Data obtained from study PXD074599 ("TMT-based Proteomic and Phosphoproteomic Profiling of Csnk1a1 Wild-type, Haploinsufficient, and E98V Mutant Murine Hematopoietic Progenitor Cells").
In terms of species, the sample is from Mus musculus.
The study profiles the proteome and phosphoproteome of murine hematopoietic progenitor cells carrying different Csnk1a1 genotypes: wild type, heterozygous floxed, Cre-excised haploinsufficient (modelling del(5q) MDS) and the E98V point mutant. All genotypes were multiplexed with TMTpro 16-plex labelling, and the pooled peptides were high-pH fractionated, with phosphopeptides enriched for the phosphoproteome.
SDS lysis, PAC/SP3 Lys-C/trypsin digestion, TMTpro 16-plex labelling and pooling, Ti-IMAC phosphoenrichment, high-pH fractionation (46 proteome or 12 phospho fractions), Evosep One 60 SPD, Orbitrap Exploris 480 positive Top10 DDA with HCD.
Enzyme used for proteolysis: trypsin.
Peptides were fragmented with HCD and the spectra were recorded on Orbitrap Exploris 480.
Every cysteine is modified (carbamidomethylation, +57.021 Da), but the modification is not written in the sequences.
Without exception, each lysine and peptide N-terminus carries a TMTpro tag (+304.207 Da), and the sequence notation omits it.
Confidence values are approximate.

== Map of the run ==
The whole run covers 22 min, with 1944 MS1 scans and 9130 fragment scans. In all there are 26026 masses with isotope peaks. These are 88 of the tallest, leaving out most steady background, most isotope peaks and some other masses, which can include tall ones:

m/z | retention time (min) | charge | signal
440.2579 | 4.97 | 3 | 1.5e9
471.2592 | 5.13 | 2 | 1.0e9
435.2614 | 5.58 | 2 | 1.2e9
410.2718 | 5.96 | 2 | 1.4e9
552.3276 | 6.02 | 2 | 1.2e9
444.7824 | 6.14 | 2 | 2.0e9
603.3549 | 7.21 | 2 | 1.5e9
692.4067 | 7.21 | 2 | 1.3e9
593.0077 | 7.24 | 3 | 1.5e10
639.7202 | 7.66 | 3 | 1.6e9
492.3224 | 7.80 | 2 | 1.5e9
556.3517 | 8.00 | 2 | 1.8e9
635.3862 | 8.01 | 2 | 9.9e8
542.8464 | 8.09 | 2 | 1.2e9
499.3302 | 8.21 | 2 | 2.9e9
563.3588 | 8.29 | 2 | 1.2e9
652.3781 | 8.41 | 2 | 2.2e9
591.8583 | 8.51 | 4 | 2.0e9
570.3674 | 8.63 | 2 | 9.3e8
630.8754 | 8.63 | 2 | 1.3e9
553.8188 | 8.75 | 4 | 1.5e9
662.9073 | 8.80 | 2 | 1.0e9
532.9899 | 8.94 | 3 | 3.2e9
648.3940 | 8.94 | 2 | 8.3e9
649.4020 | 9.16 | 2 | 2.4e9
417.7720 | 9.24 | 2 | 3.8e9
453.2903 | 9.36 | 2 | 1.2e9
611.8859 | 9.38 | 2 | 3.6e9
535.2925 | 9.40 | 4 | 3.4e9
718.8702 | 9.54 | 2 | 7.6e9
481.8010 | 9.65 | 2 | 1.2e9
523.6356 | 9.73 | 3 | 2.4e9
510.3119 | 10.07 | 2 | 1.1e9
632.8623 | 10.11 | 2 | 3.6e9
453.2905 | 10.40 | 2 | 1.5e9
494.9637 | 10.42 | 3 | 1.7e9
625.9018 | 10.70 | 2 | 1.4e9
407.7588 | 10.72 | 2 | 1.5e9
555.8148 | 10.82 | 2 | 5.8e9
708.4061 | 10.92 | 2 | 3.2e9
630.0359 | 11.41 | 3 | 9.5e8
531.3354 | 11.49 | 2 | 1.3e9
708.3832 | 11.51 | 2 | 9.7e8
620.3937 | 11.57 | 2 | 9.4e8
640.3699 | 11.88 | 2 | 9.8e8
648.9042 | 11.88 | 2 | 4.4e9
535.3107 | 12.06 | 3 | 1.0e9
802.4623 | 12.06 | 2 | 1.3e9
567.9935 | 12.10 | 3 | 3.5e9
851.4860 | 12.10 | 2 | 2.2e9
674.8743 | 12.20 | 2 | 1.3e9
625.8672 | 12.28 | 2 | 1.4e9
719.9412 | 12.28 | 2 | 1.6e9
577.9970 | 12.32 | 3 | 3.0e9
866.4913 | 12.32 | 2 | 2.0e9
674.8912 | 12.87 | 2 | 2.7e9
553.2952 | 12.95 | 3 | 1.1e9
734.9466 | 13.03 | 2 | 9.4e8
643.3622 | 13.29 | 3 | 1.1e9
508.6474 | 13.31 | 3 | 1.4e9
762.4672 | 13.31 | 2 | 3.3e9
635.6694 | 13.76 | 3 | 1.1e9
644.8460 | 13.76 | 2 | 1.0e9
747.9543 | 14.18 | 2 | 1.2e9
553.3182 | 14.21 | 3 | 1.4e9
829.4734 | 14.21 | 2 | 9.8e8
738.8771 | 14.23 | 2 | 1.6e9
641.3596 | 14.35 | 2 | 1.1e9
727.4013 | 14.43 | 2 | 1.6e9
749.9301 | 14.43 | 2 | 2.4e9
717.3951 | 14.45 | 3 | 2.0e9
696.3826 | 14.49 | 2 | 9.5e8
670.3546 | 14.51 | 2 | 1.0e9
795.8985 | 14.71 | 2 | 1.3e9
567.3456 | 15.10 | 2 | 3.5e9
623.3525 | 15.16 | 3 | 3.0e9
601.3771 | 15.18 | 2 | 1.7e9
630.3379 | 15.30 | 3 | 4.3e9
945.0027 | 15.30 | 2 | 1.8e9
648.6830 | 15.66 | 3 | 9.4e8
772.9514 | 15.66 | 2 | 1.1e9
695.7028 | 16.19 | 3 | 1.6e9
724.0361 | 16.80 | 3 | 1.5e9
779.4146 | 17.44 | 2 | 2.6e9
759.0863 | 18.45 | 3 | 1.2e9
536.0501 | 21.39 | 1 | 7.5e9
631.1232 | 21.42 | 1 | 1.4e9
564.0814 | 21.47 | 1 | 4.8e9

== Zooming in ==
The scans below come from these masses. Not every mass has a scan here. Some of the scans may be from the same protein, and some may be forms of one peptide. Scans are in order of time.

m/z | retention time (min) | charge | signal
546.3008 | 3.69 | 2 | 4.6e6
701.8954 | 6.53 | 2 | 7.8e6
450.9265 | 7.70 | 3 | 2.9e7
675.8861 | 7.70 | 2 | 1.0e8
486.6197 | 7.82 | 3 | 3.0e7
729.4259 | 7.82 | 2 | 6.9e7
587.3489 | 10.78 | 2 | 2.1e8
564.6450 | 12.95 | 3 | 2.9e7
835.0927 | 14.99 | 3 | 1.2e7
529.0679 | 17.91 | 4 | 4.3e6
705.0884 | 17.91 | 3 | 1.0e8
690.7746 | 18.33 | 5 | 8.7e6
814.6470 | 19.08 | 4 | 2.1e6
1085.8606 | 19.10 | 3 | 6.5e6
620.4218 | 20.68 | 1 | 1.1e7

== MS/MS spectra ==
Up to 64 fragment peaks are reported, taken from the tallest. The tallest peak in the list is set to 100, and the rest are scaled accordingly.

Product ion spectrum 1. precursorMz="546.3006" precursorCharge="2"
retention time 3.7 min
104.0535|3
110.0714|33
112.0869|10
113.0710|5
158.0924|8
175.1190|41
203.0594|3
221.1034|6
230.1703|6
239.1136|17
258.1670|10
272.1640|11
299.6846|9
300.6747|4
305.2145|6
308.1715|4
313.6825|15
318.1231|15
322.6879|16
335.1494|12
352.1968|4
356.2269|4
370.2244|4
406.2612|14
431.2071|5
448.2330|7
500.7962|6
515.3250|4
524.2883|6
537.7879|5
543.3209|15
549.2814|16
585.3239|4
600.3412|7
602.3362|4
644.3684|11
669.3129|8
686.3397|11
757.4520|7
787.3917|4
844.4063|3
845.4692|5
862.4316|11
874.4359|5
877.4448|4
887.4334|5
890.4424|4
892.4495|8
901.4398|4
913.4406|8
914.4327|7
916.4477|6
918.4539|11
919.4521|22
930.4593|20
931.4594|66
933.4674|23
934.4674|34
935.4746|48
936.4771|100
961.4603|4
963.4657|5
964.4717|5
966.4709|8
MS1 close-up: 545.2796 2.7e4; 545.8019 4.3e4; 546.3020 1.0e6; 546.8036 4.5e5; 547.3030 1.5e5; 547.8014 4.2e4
Call: none found

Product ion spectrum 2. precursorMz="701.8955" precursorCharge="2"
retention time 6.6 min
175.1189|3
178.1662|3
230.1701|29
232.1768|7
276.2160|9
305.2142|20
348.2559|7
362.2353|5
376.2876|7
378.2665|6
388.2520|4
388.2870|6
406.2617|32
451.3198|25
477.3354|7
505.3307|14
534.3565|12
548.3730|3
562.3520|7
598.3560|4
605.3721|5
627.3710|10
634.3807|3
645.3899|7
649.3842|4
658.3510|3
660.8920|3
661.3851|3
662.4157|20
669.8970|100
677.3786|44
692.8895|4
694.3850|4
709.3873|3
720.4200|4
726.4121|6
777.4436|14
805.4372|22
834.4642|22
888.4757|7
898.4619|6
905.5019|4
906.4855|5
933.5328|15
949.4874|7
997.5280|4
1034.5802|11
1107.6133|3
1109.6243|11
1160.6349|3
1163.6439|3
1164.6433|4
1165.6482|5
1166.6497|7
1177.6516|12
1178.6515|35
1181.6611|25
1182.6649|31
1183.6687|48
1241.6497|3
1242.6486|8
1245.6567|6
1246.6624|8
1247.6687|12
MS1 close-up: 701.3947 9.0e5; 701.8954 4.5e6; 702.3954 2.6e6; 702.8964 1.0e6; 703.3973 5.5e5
Call: TVGDQM[Oxidation]K
Assignment confidence: almost certain
Protein: Pre-mRNA-processing factor 6 (Prpf6, Q91YR7)
Assigned peaks:
451.3198: y(1)
598.3560: y(2)
726.4121: y(3)
898.4619: y(5)
997.5280: y(6)
406.2617: b(1)
505.3307: b(2)
562.3520: b(3)
677.3786: b(4)
805.4372: b(5)
662.4157: y(3)-64
709.3873: y(3)-17
834.4642: y(5)-64
933.5328: y(6)-64
888.4757: b(6)-64
378.2665: a(1)
477.3354: a(2)
534.3565: a(3)
649.3842: a(4)
777.4436: a(5)
669.8970: p-64^2+
692.8895: p-18^2+
305.2142: intact tag

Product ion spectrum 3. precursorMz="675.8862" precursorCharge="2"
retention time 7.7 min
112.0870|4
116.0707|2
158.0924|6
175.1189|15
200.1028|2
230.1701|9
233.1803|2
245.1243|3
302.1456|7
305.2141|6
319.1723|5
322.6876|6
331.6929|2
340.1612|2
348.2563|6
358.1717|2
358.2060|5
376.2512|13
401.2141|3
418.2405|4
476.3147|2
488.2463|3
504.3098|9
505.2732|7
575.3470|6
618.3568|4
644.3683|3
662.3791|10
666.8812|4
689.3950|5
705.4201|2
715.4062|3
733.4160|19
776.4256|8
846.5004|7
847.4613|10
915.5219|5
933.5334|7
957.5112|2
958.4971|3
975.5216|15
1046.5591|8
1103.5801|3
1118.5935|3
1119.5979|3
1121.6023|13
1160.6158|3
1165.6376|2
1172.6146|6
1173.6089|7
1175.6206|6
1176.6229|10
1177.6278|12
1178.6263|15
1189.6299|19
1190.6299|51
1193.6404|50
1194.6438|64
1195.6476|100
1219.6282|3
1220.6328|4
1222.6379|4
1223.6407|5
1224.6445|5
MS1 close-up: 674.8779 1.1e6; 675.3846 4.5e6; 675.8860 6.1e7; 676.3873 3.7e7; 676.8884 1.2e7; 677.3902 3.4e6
Call: AQASAISVGSR
Assignment confidence: almost certain
Protein: Tubulin-folding cofactor B (Tbcb, Q9D1E6)
Assigned peaks:
175.1189: y(1)
319.1723: y(3)
418.2405: y(4)
505.2732: y(5)
618.3568: y(6)
689.3950: y(7)
776.4256: y(8)
847.4613: y(9)
975.5216: y(10)
376.2512: b(1)
504.3098: b(2)
575.3470: b(3)
662.3791: b(4)
733.4160: b(5)
846.5004: b(6)
933.5334: b(7)
158.0924: y(1)-17
245.1243: y(2)-17
302.1456: y(3)-17
401.2141: y(4)-17
488.2463: y(5)-17
957.5112: y(10)-18
958.4971: y(10)-17
644.3683: b(4)-18
715.4062: b(5)-18
915.5219: b(7)-18
348.2563: a(1)
476.3147: a(2)
705.4201: a(5)
666.8812: p-18^2+
358.1717: QASA internal
112.0870: imm. R-17
305.2141: intact tag

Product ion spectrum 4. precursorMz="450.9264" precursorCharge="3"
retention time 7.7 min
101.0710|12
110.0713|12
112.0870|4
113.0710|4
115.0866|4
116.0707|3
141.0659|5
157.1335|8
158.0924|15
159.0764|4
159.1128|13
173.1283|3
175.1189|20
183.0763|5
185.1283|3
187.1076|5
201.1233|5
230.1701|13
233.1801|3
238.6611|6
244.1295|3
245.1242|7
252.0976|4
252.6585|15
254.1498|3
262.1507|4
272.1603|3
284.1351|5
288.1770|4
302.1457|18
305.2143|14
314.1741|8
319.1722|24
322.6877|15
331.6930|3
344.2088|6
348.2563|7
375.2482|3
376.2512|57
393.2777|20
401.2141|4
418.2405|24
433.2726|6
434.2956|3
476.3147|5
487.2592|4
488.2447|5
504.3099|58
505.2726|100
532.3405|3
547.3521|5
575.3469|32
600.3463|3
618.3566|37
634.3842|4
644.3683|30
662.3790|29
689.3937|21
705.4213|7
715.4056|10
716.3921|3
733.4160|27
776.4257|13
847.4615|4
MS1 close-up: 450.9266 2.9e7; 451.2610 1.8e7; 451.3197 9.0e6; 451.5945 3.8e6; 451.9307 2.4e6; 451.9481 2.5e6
The same neutral mass as scan 3, in a different charge state and at about the same time. Recurring here: scan 3's y(1), y(3), y(4), y(5), y(6), y(7), y(8) and y(9).
Call: AQASAISVGSR
Assignment confidence: almost certain
Protein: Tubulin-folding cofactor B (Tbcb, Q9D1E6)
Assigned peaks:
175.1189: y(1)
262.1507: y(2)
319.1722: y(3)
418.2405: y(4)
505.2726: y(5)
618.3566: y(6)
689.3937: y(7)
776.4257: y(8)
847.4615: y(9)
376.2512: b(1)
504.3099: b(2)
575.3469: b(3)
662.3790: b(4)
733.4160: b(5)
158.0924: y(1)-17
245.1242: y(2)-17
302.1457: y(3)-17
401.2141: y(4)-17
487.2592: y(5)-18
488.2447: y(5)-17
600.3463: y(6)-18
644.3683: b(4)-18
715.4056: b(5)-18
716.3921: b(5)-17
348.2563: a(1)
476.3147: a(2)
547.3521: a(3)
634.3842: a(4)
705.4213: a(5)
141.0659: AS-18 internal
157.1335: AI-28 internal
159.0764: AS internal
159.1128: SV-28 internal
173.1283: IS-28 internal
185.1283: AI internal
187.1076: SV internal
201.1233: IS internal
244.1295: SVG internal
254.1498: SAI-18 internal
272.1603: SAI internal
101.0710: imm. Q
112.0870: imm. R-17
305.2143: intact tag

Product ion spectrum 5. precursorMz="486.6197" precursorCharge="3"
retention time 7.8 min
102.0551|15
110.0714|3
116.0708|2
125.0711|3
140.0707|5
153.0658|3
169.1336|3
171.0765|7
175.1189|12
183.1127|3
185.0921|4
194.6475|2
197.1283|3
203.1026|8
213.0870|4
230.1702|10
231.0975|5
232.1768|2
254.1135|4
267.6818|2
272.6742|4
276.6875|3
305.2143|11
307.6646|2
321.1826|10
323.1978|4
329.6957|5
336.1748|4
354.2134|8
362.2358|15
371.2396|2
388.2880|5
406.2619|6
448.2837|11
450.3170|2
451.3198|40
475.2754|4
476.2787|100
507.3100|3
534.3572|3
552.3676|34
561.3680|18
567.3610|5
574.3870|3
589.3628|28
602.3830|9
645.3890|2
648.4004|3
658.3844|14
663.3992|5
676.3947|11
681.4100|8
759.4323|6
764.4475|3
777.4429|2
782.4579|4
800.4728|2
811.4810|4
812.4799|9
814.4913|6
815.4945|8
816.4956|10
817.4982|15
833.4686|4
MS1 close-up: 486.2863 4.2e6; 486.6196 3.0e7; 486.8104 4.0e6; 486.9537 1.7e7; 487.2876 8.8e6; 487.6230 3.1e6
Call: GNLSTETK
Assignment confidence: almost certain
Protein: DNA mismatch repair protein Msh6 (Msh6, P54276)
Assigned peaks:
451.3198: y(1)
552.3676: y(2)
276.6875: y(2)^2+
681.4100: y(3)
782.4579: y(4)
362.2358: b(1)
476.2787: b(2)
589.3628: b(3)
676.3947: b(4)
777.4429: b(5)
534.3572: y(2)-18
267.6818: y(2)-18^2+
663.3992: y(3)-18
764.4475: y(4)-18
658.3844: b(4)-18
759.4323: b(5)-18
448.2837: a(2)
561.3680: a(3)
648.4004: a(4)
203.1026: TE-28 internal
213.0870: TE-18 internal
231.0975: TE internal
102.0551: imm. E
305.2143: intact tag

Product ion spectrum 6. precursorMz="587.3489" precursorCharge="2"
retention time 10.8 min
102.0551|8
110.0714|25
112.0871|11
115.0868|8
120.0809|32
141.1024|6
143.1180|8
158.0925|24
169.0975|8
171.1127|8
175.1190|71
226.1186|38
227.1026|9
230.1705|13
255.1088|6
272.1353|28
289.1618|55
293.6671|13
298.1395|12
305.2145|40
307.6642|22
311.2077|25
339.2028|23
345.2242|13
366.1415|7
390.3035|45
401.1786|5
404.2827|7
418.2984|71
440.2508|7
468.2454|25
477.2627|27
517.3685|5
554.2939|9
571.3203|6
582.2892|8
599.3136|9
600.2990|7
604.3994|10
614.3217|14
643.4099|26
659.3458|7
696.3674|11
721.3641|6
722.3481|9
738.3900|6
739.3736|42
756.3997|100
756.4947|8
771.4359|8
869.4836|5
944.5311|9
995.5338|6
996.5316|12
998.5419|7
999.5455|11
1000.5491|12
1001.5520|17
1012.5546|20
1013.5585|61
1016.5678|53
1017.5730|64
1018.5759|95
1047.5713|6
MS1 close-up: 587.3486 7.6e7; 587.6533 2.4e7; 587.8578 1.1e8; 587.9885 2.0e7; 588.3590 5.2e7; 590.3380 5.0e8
Call: IPAGLENR
Assignment confidence: almost certain
Protein: D-dopachrome decarboxylase (Ddt, O35215)
Assigned peaks:
175.1190: y(1)
289.1618: y(2)
659.3458: y(6)
756.3997: y(7)
418.2984: b(1)
643.4099: b(4)
756.4947: b(5)
158.0925: y(1)-17
272.1353: y(2)-17
401.1786: y(3)-17
738.3900: y(7)-18
739.3736: y(7)-17
390.3035: a(1)
226.1186: PAG internal
339.2028: PAGL internal
468.2454: PAGLE internal
582.2892: PAGLEN internal
102.0551: imm. E
112.0871: imm. R-17
305.2145: intact tag

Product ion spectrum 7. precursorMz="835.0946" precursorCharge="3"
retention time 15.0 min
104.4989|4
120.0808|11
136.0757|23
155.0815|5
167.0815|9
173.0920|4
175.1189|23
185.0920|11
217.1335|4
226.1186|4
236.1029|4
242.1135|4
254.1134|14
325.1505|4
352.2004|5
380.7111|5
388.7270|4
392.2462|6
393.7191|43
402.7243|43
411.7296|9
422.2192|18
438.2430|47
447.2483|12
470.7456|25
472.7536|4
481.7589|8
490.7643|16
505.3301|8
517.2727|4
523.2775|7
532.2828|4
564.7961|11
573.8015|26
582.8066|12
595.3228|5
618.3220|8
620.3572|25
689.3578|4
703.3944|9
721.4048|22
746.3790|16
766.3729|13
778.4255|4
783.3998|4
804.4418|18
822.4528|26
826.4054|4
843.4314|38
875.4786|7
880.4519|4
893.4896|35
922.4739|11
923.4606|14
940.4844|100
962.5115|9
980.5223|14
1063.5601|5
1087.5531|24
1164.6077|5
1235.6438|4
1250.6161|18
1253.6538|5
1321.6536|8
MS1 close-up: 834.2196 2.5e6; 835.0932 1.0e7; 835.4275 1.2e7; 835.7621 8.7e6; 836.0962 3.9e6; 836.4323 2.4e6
Call: SLDTTASTTAYFPPGATLNDR
Assignment confidence: almost certain
Protein: DnaJ homolog subfamily C member 10 (Dnajc10, Q9DC23)
Assigned peaks:
175.1189: y(1)
517.2727: y(4)
618.3220: y(5)
689.3578: y(6)
746.3790: y(7)
843.4314: y(8)
422.2192: y(8)^2+
940.4844: y(9)
470.7456: y(9)^2+
1087.5531: y(10)
1250.6161: y(11)
1321.6536: y(12)
392.2462: b(1)
505.3301: b(2)
620.3572: b(3)
721.4048: b(4)
822.4528: b(5)
893.4896: b(6)
980.5223: b(7)
1253.6538: b(10)
826.4054: y(8)-17
922.4739: y(9)-18
923.4606: y(9)-17
703.3944: b(4)-18
804.4418: b(5)-18
875.4786: b(6)-18
962.5115: b(7)-18
1063.5601: b(8)-18
1164.6077: b(9)-18
1235.6438: b(10)-18
155.0815: PG internal
173.0920: TA internal
226.1186: PGA internal
120.0808: imm. F
136.0757: imm. Y

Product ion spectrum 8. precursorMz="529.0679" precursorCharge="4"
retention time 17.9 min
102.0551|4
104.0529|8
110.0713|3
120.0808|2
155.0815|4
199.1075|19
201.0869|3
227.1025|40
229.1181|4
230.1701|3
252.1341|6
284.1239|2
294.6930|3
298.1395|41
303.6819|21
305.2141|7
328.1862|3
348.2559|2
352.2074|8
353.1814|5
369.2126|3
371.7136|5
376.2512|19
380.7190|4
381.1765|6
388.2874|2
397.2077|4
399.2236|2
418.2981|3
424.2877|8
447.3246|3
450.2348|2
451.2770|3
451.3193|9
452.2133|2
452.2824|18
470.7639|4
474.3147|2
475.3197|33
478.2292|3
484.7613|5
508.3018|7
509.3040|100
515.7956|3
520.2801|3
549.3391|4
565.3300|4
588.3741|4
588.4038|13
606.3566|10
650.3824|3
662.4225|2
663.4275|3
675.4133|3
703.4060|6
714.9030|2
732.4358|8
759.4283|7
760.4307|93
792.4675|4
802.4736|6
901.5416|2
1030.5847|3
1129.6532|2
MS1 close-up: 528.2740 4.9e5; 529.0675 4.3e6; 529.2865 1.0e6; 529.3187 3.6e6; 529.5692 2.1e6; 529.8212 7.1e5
Call: AVIPEAVVEVVDHK
Assignment confidence: almost certain
Protein: Protein arginine N-methyltransferase 3 (Prmt3, Q922H1)
Assigned peaks:
451.3193: y(1)
588.3741: y(2)
294.6930: y(2)^2+
703.4060: y(3)
352.2074: y(3)^2+
802.4736: y(4)
901.5416: y(5)
451.2770: y(5)^2+
1030.5847: y(6)
515.7956: y(6)^2+
1129.6532: y(7)
565.3300: y(7)^2+
650.3824: y(9)^2+
714.9030: y(10)^2+
376.2512: b(1)
475.3197: b(2)
588.4038: b(3)
606.3566: y(8)-17^2+
348.2559: a(1)
447.3246: a(2)
298.1395: PEA internal
328.1862: VVE internal
397.2077: PEAV internal
399.2236: EAVV internal
102.0551: imm. E
110.0713: imm. H
305.2141: intact tag

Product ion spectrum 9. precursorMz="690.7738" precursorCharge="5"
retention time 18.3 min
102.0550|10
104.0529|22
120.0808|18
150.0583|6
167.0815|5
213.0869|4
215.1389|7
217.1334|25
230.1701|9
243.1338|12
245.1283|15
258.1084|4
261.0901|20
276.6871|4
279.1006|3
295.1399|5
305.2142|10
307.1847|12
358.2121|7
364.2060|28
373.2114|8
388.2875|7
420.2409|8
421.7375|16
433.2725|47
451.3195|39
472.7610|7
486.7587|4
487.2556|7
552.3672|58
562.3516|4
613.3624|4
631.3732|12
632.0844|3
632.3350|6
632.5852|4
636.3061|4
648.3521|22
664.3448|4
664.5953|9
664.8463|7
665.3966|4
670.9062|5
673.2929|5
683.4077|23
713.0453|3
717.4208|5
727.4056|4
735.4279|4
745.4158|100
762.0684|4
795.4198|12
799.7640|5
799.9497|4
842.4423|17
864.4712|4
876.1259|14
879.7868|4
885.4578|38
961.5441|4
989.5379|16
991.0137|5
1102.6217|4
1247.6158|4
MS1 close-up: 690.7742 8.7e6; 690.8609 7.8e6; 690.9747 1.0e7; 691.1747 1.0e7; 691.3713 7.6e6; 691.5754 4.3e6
Call: DIDFLKEEEHDRFLEEIMTK
Assignment confidence: almost certain
Protein: Inosine-5'-monophosphate dehydrogenase 2 (Impdh2, P24547)
Assigned peaks:
451.3195: y(1)
552.3672: y(2)
276.6871: y(2)^2+
683.4077: y(3)
420.2409: b(1)
648.3521: b(3)
795.4198: b(4)
670.9062: b(6)^2+
735.4279: b(7)^2+
799.9497: b(8)^2+
864.4712: b(9)^2+
842.4423: b(15)^3+
885.4578: b(16)^3+
665.3966: y(3)-18
727.4056: y(9)-17^2+
102.0550: imm. E
104.0529: imm. M
120.0808: imm. F
305.2142: intact tag

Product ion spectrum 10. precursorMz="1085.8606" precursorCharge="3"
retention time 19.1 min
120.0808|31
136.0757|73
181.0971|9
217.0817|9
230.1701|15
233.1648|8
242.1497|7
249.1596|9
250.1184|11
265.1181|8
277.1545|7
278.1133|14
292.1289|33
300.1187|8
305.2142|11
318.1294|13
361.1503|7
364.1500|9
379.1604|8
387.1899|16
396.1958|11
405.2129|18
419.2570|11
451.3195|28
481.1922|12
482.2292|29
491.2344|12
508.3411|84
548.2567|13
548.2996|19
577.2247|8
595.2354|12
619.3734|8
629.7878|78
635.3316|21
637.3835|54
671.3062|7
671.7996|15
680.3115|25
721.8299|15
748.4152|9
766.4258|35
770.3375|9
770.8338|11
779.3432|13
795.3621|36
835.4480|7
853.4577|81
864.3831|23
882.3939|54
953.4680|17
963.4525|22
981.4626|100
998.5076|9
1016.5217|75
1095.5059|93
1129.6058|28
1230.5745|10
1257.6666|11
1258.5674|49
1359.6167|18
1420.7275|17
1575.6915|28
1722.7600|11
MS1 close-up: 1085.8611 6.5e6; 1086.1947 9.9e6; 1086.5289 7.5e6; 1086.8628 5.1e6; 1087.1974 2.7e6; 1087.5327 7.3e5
Call: NESCSVNYTTDFIYQLYSEEGK
Assignment confidence: almost certain
Protein: ATP-dependent 6-phosphofructokinase, platelet type (Pfkp, Q9WUA3)
Assigned peaks:
451.3195: y(1)
508.3411: y(2)
637.3835: y(3)
766.4258: y(4)
853.4577: y(5)
1016.5217: y(6)
1129.6058: y(7)
1257.6666: y(8)
1420.7275: y(9)
419.2570: b(1)
548.2996: b(2)
635.3316: b(3)
795.3621: b(4)
882.3939: b(5)
981.4626: b(6)
1095.5059: b(7)
1258.5674: b(8)
1359.6167: b(9)
1575.6915: b(11)
1722.7600: b(12)
619.3734: y(3)-18
748.4152: y(4)-18
835.4480: y(5)-18
998.5076: y(6)-18
864.3831: b(5)-18
963.4525: b(6)-18
953.4680: a(6)
1230.5745: a(8)
217.0817: ES internal
242.1497: QL internal
249.1596: IY-28 internal
250.1184: NY-28 internal
265.1181: YT internal
277.1545: IY internal
278.1133: NY internal
292.1289: YQ internal
300.1187: TTD-18 internal
318.1294: TTD internal
361.1503: NYT-18 internal
364.1500: TDF internal
379.1604: NYT internal
405.2129: IYQ internal
481.1922: YTTD internal
120.0808: imm. F
136.0757: imm. Y
305.2142: intact tag

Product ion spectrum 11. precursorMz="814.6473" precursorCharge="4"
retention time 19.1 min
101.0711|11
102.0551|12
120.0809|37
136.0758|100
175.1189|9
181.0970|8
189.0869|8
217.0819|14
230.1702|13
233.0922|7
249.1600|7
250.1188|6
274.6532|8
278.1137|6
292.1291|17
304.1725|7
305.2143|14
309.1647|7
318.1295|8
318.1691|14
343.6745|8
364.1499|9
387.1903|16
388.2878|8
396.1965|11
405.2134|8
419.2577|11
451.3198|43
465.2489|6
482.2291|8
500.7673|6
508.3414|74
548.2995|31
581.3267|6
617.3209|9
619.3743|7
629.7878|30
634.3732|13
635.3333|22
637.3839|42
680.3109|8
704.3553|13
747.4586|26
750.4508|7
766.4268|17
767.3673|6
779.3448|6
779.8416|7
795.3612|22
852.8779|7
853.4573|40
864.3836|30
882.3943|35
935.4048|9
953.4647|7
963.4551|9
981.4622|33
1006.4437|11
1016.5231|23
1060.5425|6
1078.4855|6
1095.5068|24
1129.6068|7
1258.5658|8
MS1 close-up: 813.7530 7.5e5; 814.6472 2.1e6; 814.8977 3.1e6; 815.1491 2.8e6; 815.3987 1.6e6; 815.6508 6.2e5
The same neutral mass as scan 10, in a different charge state and at about the same time. Recurring here: scan 10's b(8), y(1), y(2), y(3), y(4), y(5), y(6) and y(7).
Call: NESCSVNYTTDFIYQLYSEEGK
Assignment confidence: almost certain
Protein: ATP-dependent 6-phosphofructokinase, platelet type (Pfkp, Q9WUA3)
Assigned peaks:
451.3198: y(1)
508.3414: y(2)
637.3839: y(3)
766.4268: y(4)
853.4573: y(5)
1016.5231: y(6)
1129.6068: y(7)
419.2577: b(1)
548.2995: b(2)
635.3333: b(3)
795.3612: b(4)
882.3943: b(5)
981.4622: b(6)
1095.5068: b(7)
1258.5658: b(8)
619.3743: y(3)-18
617.3209: b(3)-18
864.3836: b(5)-18
963.4551: b(6)-18
1078.4855: b(7)-17
767.3673: a(4)
953.4647: a(6)
189.0869: ES-28 internal
217.0819: ES internal
250.1188: NY-28 internal
278.1137: NY internal
292.1291: YQ internal
318.1295: TTD internal
364.1499: TDF internal
405.2134: IYQ internal
101.0711: imm. Q
102.0551: imm. E
120.0809: imm. F
136.0758: imm. Y
305.2143: intact tag

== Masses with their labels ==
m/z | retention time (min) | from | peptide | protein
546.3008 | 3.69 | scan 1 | unknown | -
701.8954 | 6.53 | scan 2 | TVGDQM[Oxidation]K | Prpf6
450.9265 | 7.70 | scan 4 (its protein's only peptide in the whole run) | AQASAISVGSR | Tbcb (rests on one peptide)
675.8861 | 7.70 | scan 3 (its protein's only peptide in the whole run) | AQASAISVGSR | Tbcb (rests on one peptide)
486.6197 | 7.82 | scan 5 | GNLSTETK | Msh6
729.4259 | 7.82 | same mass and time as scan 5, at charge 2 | GNLSTETK | Msh6
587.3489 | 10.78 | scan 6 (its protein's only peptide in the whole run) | IPAGLENR | Ddt (rests on one peptide)
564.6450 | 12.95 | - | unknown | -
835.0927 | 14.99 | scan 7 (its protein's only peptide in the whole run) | SLDTTASTTAYFPPGATLNDR | Dnajc10 (rests on one peptide)
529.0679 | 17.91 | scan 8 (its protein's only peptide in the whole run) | AVIPEAVVEVVDHK | Prmt3 (rests on one peptide)
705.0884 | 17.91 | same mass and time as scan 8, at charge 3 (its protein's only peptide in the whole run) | AVIPEAVVEVVDHK | Prmt3 (rests on one peptide)
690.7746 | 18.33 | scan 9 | DIDFLKEEEHDRFLEEIMTK | Impdh2
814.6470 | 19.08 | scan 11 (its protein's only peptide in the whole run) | NESCSVNYTTDFIYQLYSEEGK | Pfkp (rests on one peptide)
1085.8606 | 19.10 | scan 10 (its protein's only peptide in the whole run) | NESCSVNYTTDFIYQLYSEEGK | Pfkp (rests on one peptide)
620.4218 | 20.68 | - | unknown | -